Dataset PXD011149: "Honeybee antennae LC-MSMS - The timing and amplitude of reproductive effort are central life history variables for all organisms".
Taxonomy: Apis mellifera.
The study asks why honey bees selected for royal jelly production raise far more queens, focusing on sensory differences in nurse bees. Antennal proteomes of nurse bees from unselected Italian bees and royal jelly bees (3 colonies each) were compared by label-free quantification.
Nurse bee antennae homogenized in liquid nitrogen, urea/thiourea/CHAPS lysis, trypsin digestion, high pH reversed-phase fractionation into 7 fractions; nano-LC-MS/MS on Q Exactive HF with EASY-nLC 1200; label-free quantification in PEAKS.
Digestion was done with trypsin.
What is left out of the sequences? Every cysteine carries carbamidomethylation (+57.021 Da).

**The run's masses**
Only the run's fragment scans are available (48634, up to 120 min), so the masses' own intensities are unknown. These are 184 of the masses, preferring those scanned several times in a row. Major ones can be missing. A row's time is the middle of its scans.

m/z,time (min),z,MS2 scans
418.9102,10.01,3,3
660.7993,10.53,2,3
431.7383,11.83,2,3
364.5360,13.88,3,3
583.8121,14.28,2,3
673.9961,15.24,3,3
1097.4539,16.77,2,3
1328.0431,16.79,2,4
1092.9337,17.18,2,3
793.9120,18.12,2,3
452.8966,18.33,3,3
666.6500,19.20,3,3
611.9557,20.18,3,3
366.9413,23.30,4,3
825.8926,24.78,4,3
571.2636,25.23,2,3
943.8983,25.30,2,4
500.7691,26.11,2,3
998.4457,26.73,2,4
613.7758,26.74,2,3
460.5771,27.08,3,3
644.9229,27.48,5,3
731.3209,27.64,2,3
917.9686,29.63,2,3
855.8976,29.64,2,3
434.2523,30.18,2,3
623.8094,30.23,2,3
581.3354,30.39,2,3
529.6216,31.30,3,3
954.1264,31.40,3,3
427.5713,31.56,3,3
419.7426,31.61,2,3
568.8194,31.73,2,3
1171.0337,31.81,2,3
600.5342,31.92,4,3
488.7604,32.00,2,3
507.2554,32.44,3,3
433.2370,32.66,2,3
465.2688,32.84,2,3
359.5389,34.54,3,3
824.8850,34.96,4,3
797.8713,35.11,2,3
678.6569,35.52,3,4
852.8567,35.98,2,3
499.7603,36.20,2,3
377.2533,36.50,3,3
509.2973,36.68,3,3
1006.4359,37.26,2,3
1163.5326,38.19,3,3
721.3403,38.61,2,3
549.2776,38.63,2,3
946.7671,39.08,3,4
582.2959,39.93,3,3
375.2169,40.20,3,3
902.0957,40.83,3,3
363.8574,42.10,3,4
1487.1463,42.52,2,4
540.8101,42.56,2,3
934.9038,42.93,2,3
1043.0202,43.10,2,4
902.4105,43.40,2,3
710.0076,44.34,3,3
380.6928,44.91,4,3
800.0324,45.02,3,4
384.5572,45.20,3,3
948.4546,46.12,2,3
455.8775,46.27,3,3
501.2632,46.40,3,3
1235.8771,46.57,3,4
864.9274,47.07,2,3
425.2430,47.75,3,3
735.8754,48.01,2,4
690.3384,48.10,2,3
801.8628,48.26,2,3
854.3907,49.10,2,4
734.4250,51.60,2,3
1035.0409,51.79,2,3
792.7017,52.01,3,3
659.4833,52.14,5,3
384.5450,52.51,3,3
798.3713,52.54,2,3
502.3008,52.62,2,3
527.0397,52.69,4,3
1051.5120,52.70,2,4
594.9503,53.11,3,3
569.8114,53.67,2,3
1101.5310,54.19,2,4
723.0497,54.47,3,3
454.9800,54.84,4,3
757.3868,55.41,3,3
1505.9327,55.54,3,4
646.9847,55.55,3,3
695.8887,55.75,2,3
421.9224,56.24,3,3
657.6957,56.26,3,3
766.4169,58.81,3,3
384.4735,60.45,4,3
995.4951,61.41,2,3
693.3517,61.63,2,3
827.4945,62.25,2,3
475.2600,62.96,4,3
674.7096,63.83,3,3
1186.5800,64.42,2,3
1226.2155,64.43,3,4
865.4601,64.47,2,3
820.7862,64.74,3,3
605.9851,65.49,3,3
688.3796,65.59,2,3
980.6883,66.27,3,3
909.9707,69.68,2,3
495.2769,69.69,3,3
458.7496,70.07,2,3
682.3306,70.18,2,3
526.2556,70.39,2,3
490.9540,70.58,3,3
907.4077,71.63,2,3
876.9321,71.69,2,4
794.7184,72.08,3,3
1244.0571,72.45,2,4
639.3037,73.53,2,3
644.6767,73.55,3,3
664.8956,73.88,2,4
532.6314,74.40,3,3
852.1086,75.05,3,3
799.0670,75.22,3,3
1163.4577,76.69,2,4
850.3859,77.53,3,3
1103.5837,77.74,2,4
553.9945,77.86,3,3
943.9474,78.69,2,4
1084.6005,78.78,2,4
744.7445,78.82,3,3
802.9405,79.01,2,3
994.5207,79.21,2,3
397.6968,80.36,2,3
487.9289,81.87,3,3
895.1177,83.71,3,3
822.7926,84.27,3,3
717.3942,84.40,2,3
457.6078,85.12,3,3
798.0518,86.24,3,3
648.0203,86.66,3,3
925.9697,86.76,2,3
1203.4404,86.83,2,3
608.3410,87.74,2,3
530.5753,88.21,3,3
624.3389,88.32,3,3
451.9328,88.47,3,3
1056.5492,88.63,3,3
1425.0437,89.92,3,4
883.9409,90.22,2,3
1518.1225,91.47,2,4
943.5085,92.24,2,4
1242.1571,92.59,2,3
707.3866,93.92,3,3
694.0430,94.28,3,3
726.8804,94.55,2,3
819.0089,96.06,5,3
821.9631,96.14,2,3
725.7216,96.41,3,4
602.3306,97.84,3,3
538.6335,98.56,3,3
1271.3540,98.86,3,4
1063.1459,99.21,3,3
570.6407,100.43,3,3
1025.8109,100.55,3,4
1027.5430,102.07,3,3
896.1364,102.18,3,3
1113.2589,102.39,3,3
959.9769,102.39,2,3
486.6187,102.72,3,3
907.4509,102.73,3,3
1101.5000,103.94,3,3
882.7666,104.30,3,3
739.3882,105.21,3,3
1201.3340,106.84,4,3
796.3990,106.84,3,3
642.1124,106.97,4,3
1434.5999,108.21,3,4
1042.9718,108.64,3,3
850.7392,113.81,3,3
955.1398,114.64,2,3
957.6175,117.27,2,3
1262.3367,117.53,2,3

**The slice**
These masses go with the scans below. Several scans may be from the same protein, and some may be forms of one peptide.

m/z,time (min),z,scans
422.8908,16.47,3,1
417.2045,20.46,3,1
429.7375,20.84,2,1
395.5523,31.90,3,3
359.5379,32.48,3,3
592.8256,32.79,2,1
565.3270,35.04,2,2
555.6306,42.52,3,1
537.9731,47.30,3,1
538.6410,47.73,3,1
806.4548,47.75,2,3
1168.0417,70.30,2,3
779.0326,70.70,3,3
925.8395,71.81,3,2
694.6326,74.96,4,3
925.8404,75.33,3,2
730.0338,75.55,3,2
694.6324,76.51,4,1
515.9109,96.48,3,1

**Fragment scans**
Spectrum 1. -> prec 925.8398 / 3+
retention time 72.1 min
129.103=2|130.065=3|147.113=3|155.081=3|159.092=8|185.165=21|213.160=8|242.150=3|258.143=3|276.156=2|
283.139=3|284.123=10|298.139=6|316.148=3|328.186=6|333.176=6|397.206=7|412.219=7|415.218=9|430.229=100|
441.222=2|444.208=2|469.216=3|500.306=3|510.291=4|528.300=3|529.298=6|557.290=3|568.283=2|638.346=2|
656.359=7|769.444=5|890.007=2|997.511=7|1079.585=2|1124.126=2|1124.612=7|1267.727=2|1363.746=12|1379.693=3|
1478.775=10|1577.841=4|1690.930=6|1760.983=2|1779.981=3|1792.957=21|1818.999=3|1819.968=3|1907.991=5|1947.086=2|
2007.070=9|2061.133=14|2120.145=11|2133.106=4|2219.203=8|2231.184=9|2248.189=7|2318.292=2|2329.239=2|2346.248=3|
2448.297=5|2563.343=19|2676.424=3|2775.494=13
Assigned peaks:
147.11: y_1 +K
276.16: y_2 +E
333.18: y_3 +G
430.23: y_4 +P
529.30: y_5 +V
997.51: y_9
1792.96: y_16
1907.99: y_17 +D
2007.07: y_18 +V
2120.15: y_19 +L
2248.19: y_20 +Q
1124.61: y_20++
2448.30: y_22 +SL
2563.34: y_23 +D
2676.42: y_24 +I
213.16: b_2 +VI
328.19: b_3 +D
415.22: b_4 +S
528.30: b_5 +L
656.36: b_6 +Q
769.44: b_7 +L
1267.73: b_11
890.01: b_16++
1947.09: b_18 +PA
2061.13: b_19 +N
2346.25: b_21 +WV
129.10: y_1-H2O
258.14: y_2-H2O
316.15: y_3-NH3
412.22: y_4-H2O
2231.18: y_20-NH3
397.21: b_4-H2O
510.29: b_5-H2O
638.35: b_6-H2O
1760.98: b_16-H2O
2329.24: b_21-NH3
185.17: a_2
500.31: a_5
2318.29: a_21
2775.49: parent
155.08: internal PG
242.15: internal LQ
283.14: internal PAN
284.12: internal PGE
444.21: internal DSLQ
469.22: internal PANW
568.28: internal PANWV
159.09: immonium W
Rank 1: VIDSLQLVDKRPEIATPANWVPGEK (99%)
From: 1-Cys peroxiredoxin (551975, A0A7M6UVD3)

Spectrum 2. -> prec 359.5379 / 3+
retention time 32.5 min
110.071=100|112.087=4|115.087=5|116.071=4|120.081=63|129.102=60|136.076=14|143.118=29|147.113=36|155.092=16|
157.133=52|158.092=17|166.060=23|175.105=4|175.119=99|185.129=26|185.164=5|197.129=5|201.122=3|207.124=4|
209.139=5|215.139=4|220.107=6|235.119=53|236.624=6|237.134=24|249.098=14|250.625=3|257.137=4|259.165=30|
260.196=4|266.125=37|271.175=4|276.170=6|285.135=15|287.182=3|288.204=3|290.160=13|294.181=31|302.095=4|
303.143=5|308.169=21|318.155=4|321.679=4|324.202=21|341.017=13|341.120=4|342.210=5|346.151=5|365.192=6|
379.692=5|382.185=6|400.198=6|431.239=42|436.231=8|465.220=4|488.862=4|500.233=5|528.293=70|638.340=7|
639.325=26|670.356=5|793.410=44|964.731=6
Assigned peaks:
147.11: y_1 +K
294.18: y_2 +F
431.24: y_3 +H
528.29: y_4 +P
793.41: y_6 +HQ
185.13: b_2 +LA
129.10: y_1-H2O
276.17: y_2-H2O
639.33: y_5-NH3
157.13: a_2
207.12: internal PH-CO
209.14: internal VH-CO
235.12: internal PH
237.13: internal VH
266.13: internal HQ
285.14: internal HF
308.17: internal AVH
365.19: internal VHQ
382.19: internal PHF
436.23: internal AVHQ
500.23: internal HQPH
110.07: immonium H
120.08: immonium F
Rank 1: LAVHQPHFK (95%)
From: 1-Cys peroxiredoxin (551975, A0A7M6UVD3)

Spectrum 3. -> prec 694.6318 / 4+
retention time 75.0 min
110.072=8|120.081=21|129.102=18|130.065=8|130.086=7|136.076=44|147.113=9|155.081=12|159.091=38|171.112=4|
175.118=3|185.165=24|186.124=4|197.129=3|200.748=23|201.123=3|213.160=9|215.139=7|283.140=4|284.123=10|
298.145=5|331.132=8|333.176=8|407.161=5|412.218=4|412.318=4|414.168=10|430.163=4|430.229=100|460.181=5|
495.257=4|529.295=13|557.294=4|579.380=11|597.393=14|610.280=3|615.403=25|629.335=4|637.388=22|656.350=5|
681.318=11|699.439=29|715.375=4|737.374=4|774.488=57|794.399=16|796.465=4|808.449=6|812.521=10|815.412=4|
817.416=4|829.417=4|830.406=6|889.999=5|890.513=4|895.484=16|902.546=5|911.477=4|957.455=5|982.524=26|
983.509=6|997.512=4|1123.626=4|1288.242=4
Same neutral mass as scan 1, in a different charge state, but 3 min later. Recurring here: that scan's b_2, b_6, b_16++, y_1, y_3, y_4, y_5 and y_9.
Assigned peaks:
147.11: y_1 +K
333.18: y_3 +GE
430.23: y_4 +P
529.30: y_5 +V
715.38: y_6 +W
829.42: y_7 +N
997.51: y_9 +PA
213.16: b_2 +VI
656.35: b_6
890.00: b_16++
129.10: y_1-H2O
130.09: y_1-NH3
412.22: y_4-H2O
185.17: a_2
283.14: internal PAN
284.12: internal PGE
159.09: immonium W
Rank 1: VIDSLQLVDKRPEIATPANWVPGEK (90%)
From: 1-Cys peroxiredoxin (551975, A0A7M6UVD3)

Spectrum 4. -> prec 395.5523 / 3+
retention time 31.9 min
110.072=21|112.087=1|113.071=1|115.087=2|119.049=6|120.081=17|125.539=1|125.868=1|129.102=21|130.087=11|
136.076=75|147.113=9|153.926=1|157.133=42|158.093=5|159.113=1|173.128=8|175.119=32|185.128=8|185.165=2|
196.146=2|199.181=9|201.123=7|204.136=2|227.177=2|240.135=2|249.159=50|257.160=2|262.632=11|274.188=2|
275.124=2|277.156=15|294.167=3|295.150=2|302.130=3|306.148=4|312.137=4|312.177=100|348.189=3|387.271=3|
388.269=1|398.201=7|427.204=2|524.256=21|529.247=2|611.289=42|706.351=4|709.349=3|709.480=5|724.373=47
Assigned peaks:
175.12: y_1 +R
312.18: y_2 +H
427.20: y_3 +D
524.26: y_4 +P
262.63: y_4++
611.29: y_5 +S
306.15: y_5++
724.37: y_6 +I
185.13: b_2 +AL
348.19: b_3 +Y
158.09: y_1-NH3
294.17: y_2-H2O
295.15: y_2-NH3
157.13: a_2
173.13: internal IS-CO
199.18: internal II-CO
201.12: internal IS
227.18: internal II
249.16: internal LY-CO
277.16: internal LY
110.07: immonium H
112.09: immonium R-NH3
136.08: immonium Y
Rank 1: ALYIISPDHR (99%)
From: 1-Cys peroxiredoxin (551975, A0A7M6UVD3)

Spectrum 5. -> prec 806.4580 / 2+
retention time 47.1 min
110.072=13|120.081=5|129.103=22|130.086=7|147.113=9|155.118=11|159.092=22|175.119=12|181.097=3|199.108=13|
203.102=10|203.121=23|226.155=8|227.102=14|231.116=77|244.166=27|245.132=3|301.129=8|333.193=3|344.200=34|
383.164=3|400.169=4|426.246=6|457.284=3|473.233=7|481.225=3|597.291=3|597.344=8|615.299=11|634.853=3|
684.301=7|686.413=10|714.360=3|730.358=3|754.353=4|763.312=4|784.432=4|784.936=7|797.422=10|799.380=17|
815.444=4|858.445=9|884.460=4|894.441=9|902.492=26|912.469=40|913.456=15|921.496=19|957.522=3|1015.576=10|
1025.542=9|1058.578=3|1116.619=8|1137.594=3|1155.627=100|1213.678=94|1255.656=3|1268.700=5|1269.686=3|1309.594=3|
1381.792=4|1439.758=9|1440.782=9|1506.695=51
Assigned peaks:
147.11: y_1 +K
244.17: y_2 +P
730.36: y_6
858.45: y_7 +K
957.52: y_8 +V
1058.58: y_9 +T
1155.63: y_10 +P
1268.70: y_11 +L
634.85: y_11++
1381.79: y_12 +I
231.12: b_2 +VM
344.20: b_3 +I
457.28: b_4 +L
1255.66: b_11
129.10: y_1-H2O
130.09: y_1-NH3
226.16: y_2-H2O
203.12: a_2
Rank 1: VMILPTVKDEELPK (99%)
From: 1-Cys peroxiredoxin (551975, A0A7M6UVD3)

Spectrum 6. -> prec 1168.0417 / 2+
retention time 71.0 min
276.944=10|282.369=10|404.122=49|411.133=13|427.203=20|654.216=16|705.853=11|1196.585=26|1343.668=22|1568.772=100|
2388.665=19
Assigned peaks:
427.20: y_3 +HDR
1196.59: y_10
1343.67: y_11 +F
1568.77: y_14 +PGA
411.13: b_3 +SYC
654.22: b_5 +QD
404.12: internal CQD
Rank 1: SYCQDIPGAFPYPIIADHDR (90%)
From: 1-Cys peroxiredoxin (551975, A0A7M6UVD3)

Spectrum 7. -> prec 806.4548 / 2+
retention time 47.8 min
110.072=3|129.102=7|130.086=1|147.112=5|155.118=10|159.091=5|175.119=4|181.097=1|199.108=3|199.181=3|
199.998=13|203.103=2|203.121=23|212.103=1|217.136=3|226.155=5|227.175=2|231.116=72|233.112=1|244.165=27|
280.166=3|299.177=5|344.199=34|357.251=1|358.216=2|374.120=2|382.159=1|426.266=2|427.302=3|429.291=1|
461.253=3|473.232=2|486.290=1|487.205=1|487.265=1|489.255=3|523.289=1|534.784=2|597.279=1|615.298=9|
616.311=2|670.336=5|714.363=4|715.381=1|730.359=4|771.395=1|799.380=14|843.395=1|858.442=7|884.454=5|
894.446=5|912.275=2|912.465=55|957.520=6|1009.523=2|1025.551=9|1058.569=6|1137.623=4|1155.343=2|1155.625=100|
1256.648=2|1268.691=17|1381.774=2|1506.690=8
Same precursor as scan 5. The peaks in common include scan 5's y_2, y_6, y_7, y_8, y_9, y_10, y_11 and y_12.
Assigned peaks:
147.11: y_1 +K
244.17: y_2 +P
357.25: y_3 +L
486.29: y_4 +E
730.36: y_6 +DE
858.44: y_7 +K
957.52: y_8 +V
1058.57: y_9 +T
1155.63: y_10 +P
1268.69: y_11 +L
1381.77: y_12 +I
231.12: b_2 +VM
344.20: b_3 +I
129.10: y_1-H2O
130.09: y_1-NH3
226.16: y_2-H2O
1137.62: y_10-H2O
203.12: a_2
181.10: internal PT-H2O
199.11: internal PT
199.18: internal IL-CO
227.18: internal IL
358.22: internal MIL
374.12: internal DEE
487.21: internal DEEL
670.34: internal PTVKDE
Rank 1: VMILPTVKDEELPK (99%)
From: 1-Cys peroxiredoxin (551975, A0A7M6UVD3)

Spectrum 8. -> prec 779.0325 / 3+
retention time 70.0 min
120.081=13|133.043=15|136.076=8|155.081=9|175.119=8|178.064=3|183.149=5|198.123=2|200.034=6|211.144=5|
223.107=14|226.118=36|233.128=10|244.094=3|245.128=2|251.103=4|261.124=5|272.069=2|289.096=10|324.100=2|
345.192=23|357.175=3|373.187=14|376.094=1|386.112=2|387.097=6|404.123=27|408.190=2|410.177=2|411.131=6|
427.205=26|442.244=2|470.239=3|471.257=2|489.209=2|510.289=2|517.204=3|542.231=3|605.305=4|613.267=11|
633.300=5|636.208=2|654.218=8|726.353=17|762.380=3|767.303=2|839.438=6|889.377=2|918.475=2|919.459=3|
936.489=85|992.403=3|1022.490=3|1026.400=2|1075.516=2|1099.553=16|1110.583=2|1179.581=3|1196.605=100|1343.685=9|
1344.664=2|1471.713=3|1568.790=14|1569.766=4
The same neutral mass as scan 6, in a different charge state. The peaks in common include scan 6's b_3, b_5, y_3, y_10, y_11 and y_14.
Assigned peaks:
175.12: y_1 +R
427.21: y_3 +HD
542.23: y_4 +D
613.27: y_5 +A
726.35: y_6 +I
839.44: y_7 +I
936.49: y_8 +P
1099.55: y_9 +Y
1196.61: y_10 +P
1343.69: y_11 +F
1568.79: y_14 +PGA
251.10: b_2 +SY
411.13: b_3 +C
654.22: b_5 +QD
767.30: b_6 +I
410.18: y_3-NH3
918.48: y_8-H2O
919.46: y_8-NH3
1179.58: y_10-NH3
636.21: b_5-H2O
223.11: a_2
155.08: internal PG
183.15: internal IP-CO
211.14: internal IP
226.12: internal PGA
233.13: internal PY-CO
244.09: internal QD
245.13: internal FP
261.12: internal PY
289.10: internal CQ
324.10: internal YC
357.18: internal QDI
373.19: internal PGAF
404.12: internal CQD
408.19: internal FPY
470.24: internal PGAFP
471.26: internal PYPI
510.29: internal PIIAD
517.20: internal CQDI
633.30: internal PGAFPY
120.08: immonium F
133.04: immonium C(cam)
136.08: immonium Y
Rank 1: SYCQDIPGAFPYPIIADHDR (99%)
From: 1-Cys peroxiredoxin (551975, A0A7M6UVD3)

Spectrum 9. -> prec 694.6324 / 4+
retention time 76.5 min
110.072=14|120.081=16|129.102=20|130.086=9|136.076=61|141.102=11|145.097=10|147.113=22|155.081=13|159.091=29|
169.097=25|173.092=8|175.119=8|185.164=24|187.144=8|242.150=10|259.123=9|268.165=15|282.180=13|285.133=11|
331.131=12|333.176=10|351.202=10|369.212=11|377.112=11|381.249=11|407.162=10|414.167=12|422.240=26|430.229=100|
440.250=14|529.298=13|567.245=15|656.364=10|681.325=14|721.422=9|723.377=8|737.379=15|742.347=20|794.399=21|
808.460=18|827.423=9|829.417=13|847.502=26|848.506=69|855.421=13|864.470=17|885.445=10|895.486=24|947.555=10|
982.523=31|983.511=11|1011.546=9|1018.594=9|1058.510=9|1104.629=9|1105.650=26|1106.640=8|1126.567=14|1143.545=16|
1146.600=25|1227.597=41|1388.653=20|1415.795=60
The same precursor as scan 3, but 2 min later. Recurring here: scan 3's b_6, y_1, y_3, y_4, y_5 and y_7.
Assigned peaks:
147.11: y_1 +K
333.18: y_3 +GE
430.23: y_4 +P
529.30: y_5 +V
829.42: y_7 +NW
656.36: b_6
129.10: y_1-H2O
130.09: y_1-NH3
185.16: a_2
159.09: immonium W
Rank 1: VIDSLQLVDKRPEIATPANWVPGEK (90%)
From: 1-Cys peroxiredoxin (551975, A0A7M6UVD3)

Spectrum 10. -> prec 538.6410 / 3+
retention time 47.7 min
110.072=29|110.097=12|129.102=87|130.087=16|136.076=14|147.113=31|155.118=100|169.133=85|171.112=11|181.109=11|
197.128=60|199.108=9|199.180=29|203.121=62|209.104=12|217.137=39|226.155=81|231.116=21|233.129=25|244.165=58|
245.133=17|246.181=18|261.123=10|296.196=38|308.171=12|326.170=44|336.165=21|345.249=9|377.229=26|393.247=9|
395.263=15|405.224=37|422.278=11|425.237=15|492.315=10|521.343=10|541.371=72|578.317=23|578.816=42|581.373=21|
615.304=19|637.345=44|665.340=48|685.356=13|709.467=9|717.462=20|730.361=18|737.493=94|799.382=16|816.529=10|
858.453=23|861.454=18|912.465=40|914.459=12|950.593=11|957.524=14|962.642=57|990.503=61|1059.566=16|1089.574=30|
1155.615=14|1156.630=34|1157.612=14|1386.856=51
Assigned peaks:
147.11: y_1 +K
244.17: y_2 +P
308.17: y_5++ +EEL
730.36: y_6 +D
858.45: y_7 +K
957.52: y_8 +V
1155.62: y_10 +PT
578.32: y_10++
231.12: b_2 +VM
129.10: y_1-H2O
130.09: y_1-NH3
226.16: y_2-H2O
203.12: a_2
578.82: y_10++ 13C
Rank 1: VMILPTVKDEELPK as its M+2 isotope (99%)
From: 1-Cys peroxiredoxin (551975, A0A7M6UVD3)

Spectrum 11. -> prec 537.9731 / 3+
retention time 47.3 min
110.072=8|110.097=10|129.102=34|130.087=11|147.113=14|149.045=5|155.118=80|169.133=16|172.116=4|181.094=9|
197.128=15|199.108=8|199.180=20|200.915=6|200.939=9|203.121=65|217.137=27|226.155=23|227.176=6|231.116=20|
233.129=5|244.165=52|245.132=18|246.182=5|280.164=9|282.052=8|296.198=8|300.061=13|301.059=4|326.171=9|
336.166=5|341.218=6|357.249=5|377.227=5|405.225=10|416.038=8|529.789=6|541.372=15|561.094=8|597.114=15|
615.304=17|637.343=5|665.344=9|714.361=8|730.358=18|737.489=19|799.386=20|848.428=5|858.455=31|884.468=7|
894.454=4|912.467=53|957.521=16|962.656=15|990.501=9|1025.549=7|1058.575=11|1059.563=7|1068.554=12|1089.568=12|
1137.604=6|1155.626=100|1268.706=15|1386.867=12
Same neutral mass as scan 7, at another charge and at about the same time. The peaks in common include scan 7's y_2, y_3, y_6, y_7, y_8, y_9, y_10 and y_11.
Assigned peaks:
147.11: y_1 +K
244.17: y_2 +P
357.25: y_3 +L
730.36: y_6 +DEE
858.46: y_7 +K
957.52: y_8 +V
1058.58: y_9 +T
529.79: y_9++
1155.63: y_10 +P
1268.71: y_11 +L
231.12: b_2 +VM
129.10: y_1-H2O
130.09: y_1-NH3
226.16: y_2-H2O
1137.60: y_10-H2O
203.12: a_2
Rank 1: VMILPTVKDEELPK (99%)
From: 1-Cys peroxiredoxin (551975, A0A7M6UVD3)

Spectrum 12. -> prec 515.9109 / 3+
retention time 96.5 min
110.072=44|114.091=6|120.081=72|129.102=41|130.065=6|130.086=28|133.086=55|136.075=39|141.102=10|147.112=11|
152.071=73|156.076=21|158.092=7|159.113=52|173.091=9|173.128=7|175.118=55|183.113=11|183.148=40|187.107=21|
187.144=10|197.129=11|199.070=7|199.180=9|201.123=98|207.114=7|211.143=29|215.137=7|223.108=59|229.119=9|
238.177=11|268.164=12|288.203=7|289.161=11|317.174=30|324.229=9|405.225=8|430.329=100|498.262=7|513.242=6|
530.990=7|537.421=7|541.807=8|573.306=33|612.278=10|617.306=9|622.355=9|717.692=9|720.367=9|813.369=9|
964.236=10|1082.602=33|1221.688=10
Assigned peaks: nothing assigned
Rank 1: no reliable match

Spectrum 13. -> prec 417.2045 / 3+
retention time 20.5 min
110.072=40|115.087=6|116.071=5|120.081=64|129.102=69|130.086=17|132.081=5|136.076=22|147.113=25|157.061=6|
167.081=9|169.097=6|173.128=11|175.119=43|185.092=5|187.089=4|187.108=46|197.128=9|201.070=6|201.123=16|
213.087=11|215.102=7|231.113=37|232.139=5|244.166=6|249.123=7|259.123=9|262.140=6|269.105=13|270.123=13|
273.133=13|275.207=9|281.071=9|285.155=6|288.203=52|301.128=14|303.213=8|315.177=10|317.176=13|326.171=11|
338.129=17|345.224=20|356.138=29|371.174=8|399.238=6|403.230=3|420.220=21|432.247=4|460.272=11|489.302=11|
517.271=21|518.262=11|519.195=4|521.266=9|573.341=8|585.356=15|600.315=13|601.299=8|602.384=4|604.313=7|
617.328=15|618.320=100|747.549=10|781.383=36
Assigned peaks:
175.12: y_1 +R
232.14: y_2 +G
420.22: y_4 +ST
521.27: y_5 +T
618.32: y_6 +P
781.38: y_7 +Y
201.12: b_2 +LS
315.18: y_3-H2O
600.32: y_6-H2O
601.30: y_6-NH3
173.13: a_2
338.13: internal SMH-H2O
356.14: internal SMH
110.07: immonium H
136.08: immonium Y
Rank 1: LSMHYPTSTGR (99%)
From: 1-Cys peroxiredoxin (551975, A0A7M6UVD3)

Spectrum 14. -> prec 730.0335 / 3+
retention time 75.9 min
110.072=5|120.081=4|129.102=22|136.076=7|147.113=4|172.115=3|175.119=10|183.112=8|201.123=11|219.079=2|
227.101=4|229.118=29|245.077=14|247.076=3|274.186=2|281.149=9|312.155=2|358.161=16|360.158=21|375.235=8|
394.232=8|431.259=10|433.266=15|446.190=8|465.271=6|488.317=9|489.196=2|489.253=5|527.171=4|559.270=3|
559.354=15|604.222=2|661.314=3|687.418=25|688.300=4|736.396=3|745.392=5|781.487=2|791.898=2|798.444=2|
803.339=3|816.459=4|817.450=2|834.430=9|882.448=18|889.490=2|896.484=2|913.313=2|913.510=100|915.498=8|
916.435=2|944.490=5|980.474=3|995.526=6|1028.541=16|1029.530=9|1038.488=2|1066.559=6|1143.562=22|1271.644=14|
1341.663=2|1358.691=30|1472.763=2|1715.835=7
Assigned peaks:
175.12: y_1 +R
274.19: y_2 +V
375.24: y_3 +T
488.32: y_4 +L
559.35: y_5 +A
687.42: y_6 +Q
816.46: y_7 +E
913.51: y_8 +P
1028.54: y_9 +D
1143.56: y_10 +D
1271.64: y_11 +K
1358.69: y_12 +S
736.40: y_13++ +I
1715.84: y_15 +DE
980.47: y_17++ +MI
229.12: b_2 +LD
360.16: b_3 +M
798.44: y_7-H2O
896.48: y_8-NH3
1341.66: y_12-NH3
791.90: y_14-H2O++
201.12: a_2
219.08: internal DM-CO
227.10: internal PE
245.08: internal DE
247.08: internal DM
358.16: internal IDE
446.19: internal SKDD
Rank 1: LDMIDEISKDDPEQALTVR (99%)
From: 1-Cys peroxiredoxin (551975, A0A7M6UVD3)

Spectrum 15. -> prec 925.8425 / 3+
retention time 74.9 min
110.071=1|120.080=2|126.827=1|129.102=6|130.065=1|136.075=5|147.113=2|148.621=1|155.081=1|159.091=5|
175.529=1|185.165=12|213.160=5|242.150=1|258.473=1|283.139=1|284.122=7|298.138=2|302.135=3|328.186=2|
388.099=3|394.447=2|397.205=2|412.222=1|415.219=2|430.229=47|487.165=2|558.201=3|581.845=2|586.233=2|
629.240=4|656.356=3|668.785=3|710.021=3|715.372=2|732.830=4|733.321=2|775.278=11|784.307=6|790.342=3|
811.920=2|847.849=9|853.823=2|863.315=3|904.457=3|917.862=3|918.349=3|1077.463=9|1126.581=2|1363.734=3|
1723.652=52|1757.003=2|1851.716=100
The same neutral mass as scan 9, in a different charge state, but 2 min earlier. Recurring here: that scan's b_6, y_1 and y_4.
Assigned peaks:
147.11: y_1 +K
430.23: y_4 +PGE
715.37: y_6 +WV
213.16: b_2 +VI
328.19: b_3 +D
415.22: b_4 +S
656.36: b_6 +LQ
129.10: y_1-H2O
412.22: y_4-H2O
397.21: b_4-H2O
185.17: a_2
283.14: internal PAN
284.12: internal PGE
159.09: immonium W
Rank 1: VIDSLQLVDKRPEIATPANWVPGEK (90%)
From: 1-Cys peroxiredoxin (551975, A0A7M6UVD3)

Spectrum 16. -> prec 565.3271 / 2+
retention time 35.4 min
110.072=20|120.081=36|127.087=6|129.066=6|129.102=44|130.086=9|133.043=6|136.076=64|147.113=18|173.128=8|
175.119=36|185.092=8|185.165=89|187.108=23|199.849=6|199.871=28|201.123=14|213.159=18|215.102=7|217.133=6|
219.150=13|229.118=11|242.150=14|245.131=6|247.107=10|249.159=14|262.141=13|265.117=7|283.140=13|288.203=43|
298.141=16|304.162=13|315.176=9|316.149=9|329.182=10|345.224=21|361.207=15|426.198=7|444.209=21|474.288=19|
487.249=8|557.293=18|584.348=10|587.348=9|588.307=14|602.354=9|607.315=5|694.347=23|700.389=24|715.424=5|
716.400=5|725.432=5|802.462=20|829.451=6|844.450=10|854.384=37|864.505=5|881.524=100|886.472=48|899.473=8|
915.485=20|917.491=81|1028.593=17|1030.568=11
Against scan 1, the neutral mass is about 1645.86 Da lighter. Recurring here: scan 1's b_2 and y_1. Moved by the same mass: scan 1's y_17 to 262.14 (y_2 here), y_18 to 361.21 (y_3 here), y_19 to 474.29 (y_4 here), y_23 to 917.49 (y_8 here), y_24 to 1030.57 (y_9 here).
Assigned peaks:
147.11: y_1 +K
262.14: y_2 +D
361.21: y_3 +V
474.29: y_4 +L
602.35: y_5 +Q
715.42: y_6 +L
802.46: y_7 +S
917.49: y_8 +D
1030.57: y_9 +I
213.16: b_2 +VI
129.10: y_1-H2O
130.09: y_1-NH3
584.35: y_5-H2O
899.47: y_8-H2O
185.17: a_2
298.14: internal IDS-H2O
316.15: internal IDS
329.18: internal SLQ
444.21: internal DSLQ
Rank 1: VIDSLQLVDK (99%)
From: 1-Cys peroxiredoxin (551975, A0A7M6UVD3)

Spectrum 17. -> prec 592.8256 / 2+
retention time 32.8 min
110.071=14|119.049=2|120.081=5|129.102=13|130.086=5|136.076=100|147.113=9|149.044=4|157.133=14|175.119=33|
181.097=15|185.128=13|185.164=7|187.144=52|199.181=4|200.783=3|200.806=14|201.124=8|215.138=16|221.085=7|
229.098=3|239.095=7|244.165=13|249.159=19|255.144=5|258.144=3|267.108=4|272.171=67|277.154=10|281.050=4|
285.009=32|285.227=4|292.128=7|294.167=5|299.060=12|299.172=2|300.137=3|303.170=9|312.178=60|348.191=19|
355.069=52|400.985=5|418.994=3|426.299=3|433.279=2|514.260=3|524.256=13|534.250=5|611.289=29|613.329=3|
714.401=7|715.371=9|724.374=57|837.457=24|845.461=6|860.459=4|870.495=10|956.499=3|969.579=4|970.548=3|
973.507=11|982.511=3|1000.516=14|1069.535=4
Same neutral mass as scan 4, in a different charge state. Recurring here: that scan's b_2, b_3, y_1, y_2, y_4, y_5 and y_6.
Assigned peaks:
175.12: y_1 +R
312.18: y_2 +H
524.26: y_4 +PD
611.29: y_5 +S
724.37: y_6 +I
837.46: y_7 +I
1000.52: y_8 +Y
185.13: b_2 +AL
348.19: b_3 +Y
294.17: y_2-H2O
982.51: y_8-H2O
157.13: a_2
201.12: internal IS
249.16: internal LY-CO
277.15: internal LY
110.07: immonium H
136.08: immonium Y
Rank 1: ALYIISPDHR (99%)
From: 1-Cys peroxiredoxin (551975, A0A7M6UVD3)

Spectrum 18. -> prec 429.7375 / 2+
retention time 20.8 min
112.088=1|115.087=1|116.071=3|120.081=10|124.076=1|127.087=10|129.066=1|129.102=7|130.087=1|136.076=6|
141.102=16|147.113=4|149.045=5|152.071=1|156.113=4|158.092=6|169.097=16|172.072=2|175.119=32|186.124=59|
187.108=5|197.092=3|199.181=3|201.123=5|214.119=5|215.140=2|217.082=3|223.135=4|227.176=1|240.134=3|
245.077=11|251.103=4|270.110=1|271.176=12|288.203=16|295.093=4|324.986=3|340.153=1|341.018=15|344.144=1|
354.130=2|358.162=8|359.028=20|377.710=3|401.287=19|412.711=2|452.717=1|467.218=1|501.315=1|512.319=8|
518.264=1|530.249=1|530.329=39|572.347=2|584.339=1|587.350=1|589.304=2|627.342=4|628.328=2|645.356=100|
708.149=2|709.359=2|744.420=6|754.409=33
Assigned peaks:
175.12: y_1 +R
288.20: y_2 +L
401.29: y_3 +I
530.33: y_4 +E
645.36: y_5 +D
744.42: y_6 +V
214.12: b_2 +NV
158.09: y_1-NH3
271.18: y_2-NH3
512.32: y_4-H2O
627.34: y_5-H2O
628.33: y_5-NH3
197.09: b_2-NH3
186.12: a_2
199.18: internal IL-CO
217.08: internal DE-CO
227.18: internal IL
245.08: internal DE
344.14: internal VDE
358.16: internal DEI
112.09: immonium R-NH3
Rank 1: NVDEILR (99%)
From: 1-Cys peroxiredoxin (551975, A0A7M6UVD3)

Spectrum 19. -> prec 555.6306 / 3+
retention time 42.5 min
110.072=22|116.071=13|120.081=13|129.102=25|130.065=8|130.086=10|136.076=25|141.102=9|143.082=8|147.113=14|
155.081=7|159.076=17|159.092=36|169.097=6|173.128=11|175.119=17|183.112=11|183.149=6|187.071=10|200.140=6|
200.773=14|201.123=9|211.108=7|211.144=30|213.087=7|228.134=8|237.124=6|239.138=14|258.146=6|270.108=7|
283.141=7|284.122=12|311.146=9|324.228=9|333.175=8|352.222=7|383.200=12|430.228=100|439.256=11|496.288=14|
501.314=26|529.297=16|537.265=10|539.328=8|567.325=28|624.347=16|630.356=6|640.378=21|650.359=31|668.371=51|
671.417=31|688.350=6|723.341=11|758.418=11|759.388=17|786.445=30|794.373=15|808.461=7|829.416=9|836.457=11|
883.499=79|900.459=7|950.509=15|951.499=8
Compared with scan 1, the neutral mass is about 1110.63 Da lighter. Shared peaks include scan 1's y_1, y_3, y_4 and y_5. Shifted by that mass: scan 1's b_18 to 836.46 (b_8 here), b_19 to 950.51 (b_9 here).
Assigned peaks:
147.11: y_1 +K
333.18: y_3 +GE
430.23: y_4 +P
529.30: y_5 +V
829.42: y_7 +NW
900.46: y_8 +A
383.20: b_3 +RPE
496.29: b_4 +I
567.33: b_5 +A
668.37: b_6 +T
836.46: b_8 +PA
950.51: b_9 +N
129.10: y_1-H2O
130.09: y_1-NH3
258.15: y_2-H2O
650.36: b_6-H2O
539.33: a_5
640.38: a_6
808.46: a_8
283.14: internal PAN
284.12: internal PGE
159.09: immonium W
Rank 1: RPEIATPANWVPGEK (99%)
From: 1-Cys peroxiredoxin (551975, A0A7M6UVD3)
Probably mixed in: LNPDGLAALAR (2+, m/z 555.82): y_1 175.12, b_2 228.13, y_5 501.31, y_7 671.42, y_8 786.45, y_9 883.50

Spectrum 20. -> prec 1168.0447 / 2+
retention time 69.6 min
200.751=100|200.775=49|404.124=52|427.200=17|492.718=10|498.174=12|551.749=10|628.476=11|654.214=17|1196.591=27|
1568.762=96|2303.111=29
The same neutral mass as scan 8, at another charge and at about the same time. Shared peaks include scan 8's b_5, y_3, y_10 and y_14.
Assigned peaks:
427.20: y_3 +HDR
1196.59: y_10
1568.76: y_14
654.21: b_5
404.12: internal CQD
Rank 1: SYCQDIPGAFPYPIIADHDR (60%); else something unlisted (40%)
From: 1-Cys peroxiredoxin (551975, A0A7M6UVD3), if the peptide is right

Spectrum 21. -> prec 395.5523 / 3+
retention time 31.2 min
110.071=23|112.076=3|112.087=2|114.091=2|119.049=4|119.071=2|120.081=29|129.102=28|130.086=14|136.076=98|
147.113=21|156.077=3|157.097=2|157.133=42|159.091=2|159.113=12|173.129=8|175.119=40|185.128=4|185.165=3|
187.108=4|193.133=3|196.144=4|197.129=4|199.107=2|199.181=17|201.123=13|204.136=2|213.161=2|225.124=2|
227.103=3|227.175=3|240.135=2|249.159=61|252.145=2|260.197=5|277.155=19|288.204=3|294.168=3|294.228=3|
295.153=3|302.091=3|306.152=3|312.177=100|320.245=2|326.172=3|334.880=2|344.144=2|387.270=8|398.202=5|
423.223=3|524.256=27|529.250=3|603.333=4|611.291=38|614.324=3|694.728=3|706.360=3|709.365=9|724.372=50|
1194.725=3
Same precursor as scan 4. Recurring here: scan 4's b_2, y_1, y_2, y_4, y_5, y_5++ and y_6.
Assigned peaks:
175.12: y_1 +R
312.18: y_2 +H
524.26: y_4 +PD
611.29: y_5 +S
306.15: y_5++
724.37: y_6 +I
185.13: b_2 +AL
294.17: y_2-H2O
295.15: y_2-NH3
706.36: y_6-H2O
157.13: a_2
173.13: internal IS-CO
199.18: internal II-CO
201.12: internal IS
227.18: internal II
249.16: internal LY-CO
277.16: internal LY
110.07: immonium H
112.09: immonium R-NH3
136.08: immonium Y
Rank 1: ALYIISPDHR (99%)
From: 1-Cys peroxiredoxin (551975, A0A7M6UVD3)

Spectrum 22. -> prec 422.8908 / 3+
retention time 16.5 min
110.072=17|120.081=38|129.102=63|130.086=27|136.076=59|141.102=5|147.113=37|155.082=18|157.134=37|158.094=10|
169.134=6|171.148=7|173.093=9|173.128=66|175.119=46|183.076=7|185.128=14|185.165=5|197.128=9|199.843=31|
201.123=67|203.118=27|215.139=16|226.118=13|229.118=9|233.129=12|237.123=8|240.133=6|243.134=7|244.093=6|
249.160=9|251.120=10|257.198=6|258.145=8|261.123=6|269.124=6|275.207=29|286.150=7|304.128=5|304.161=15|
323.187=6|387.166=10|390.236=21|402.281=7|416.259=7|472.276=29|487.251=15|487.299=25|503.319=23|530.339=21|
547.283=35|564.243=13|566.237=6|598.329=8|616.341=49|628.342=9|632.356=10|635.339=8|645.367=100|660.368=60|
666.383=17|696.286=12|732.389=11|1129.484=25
Assigned peaks:
147.11: y_1 +K
275.21: y_2 +K
390.24: y_3 +D
503.32: y_4 +I
666.38: y_5 +Y
129.10: y_1-H2O
130.09: y_1-NH3
257.20: y_2-H2O
183.08: b_2-H2O
173.09: a_2
136.08: immonium Y
Rank 1: EALEGTYIDKK (99%)
From: Small ribosomal subunit protein uS17 (724868, A0A7M7LMT9)

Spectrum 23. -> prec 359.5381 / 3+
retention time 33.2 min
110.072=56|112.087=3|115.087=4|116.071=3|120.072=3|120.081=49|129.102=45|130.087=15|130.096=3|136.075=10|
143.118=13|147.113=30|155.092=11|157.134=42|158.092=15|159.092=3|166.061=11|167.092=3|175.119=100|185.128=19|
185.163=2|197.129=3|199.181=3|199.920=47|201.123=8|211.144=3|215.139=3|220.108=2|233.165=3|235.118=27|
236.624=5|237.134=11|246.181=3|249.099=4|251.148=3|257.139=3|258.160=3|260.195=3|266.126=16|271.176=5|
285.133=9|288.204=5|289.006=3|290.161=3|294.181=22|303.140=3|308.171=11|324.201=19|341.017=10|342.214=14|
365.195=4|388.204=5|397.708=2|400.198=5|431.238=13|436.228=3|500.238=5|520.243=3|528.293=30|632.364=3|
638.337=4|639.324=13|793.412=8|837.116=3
The same precursor as scan 2. Shared peaks include scan 2's b_2, y_1, y_2, y_3, y_4 and y_6.
Assigned peaks:
147.11: y_1 +K
294.18: y_2 +F
431.24: y_3 +H
528.29: y_4 +P
793.41: y_6 +HQ
185.13: b_2 +LA
129.10: y_1-H2O
130.09: y_1-NH3
639.32: y_5-NH3
157.13: a_2
308.17: internal AVH
365.20: internal VHQ
436.23: internal AVHQ
500.24: internal HQPH
110.07: immonium H
120.08: immonium F
Rank 1: LAVHQPHFK (95%)
From: 1-Cys peroxiredoxin (551975, A0A7M6UVD3)

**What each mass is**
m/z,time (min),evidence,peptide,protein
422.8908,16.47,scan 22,EALEGTYIDKK,Small ribosomal subunit protein uS17 (A0A7M7LMT9)
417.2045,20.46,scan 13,LSMHYPTSTGR,1-Cys peroxiredoxin (A0A7M6UVD3)
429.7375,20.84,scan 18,NVDEILR,1-Cys peroxiredoxin (A0A7M6UVD3)
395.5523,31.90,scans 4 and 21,ALYIISPDHR,1-Cys peroxiredoxin (A0A7M6UVD3)
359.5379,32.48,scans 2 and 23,LAVHQPHFK,1-Cys peroxiredoxin (A0A7M6UVD3)
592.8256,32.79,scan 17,ALYIISPDHR,1-Cys peroxiredoxin (A0A7M6UVD3)
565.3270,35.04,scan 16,VIDSLQLVDK,1-Cys peroxiredoxin (A0A7M6UVD3)
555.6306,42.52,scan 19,RPEIATPANWVPGEK,1-Cys peroxiredoxin (A0A7M6UVD3)
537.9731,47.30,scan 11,VMILPTVKDEELPK,1-Cys peroxiredoxin (A0A7M6UVD3)
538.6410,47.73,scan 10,VMILPTVKDEELPK as its M+2 isotope,1-Cys peroxiredoxin (A0A7M6UVD3)
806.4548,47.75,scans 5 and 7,VMILPTVKDEELPK,1-Cys peroxiredoxin (A0A7M6UVD3)
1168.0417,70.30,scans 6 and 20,SYCQDIPGAFPYPIIADHDR,1-Cys peroxiredoxin (A0A7M6UVD3)
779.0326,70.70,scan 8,SYCQDIPGAFPYPIIADHDR,1-Cys peroxiredoxin (A0A7M6UVD3)
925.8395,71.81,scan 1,VIDSLQLVDKRPEIATPANWVPGEK,1-Cys peroxiredoxin (A0A7M6UVD3)
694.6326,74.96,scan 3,VIDSLQLVDKRPEIATPANWVPGEK,1-Cys peroxiredoxin (A0A7M6UVD3)
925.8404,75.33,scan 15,VIDSLQLVDKRPEIATPANWVPGEK,1-Cys peroxiredoxin (A0A7M6UVD3)
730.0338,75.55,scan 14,LDMIDEISKDDPEQALTVR,1-Cys peroxiredoxin (A0A7M6UVD3)
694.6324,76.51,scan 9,VIDSLQLVDKRPEIATPANWVPGEK,1-Cys peroxiredoxin (A0A7M6UVD3)
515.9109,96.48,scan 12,unassigned,-

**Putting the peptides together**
- Scans 1, 2, 3, 4, 5, 6, 7, 8, 9, 10, 11, 13, 14, 15, 16, 17, 18, 19, 21 and 23: 10 peptides of 1-Cys peroxiredoxin (551975, A0A7M6UVD3). These scans cover residues 50-58, 84-103, 109-137 and 140-196 of its 220 residues. Scan 20 may belong here too.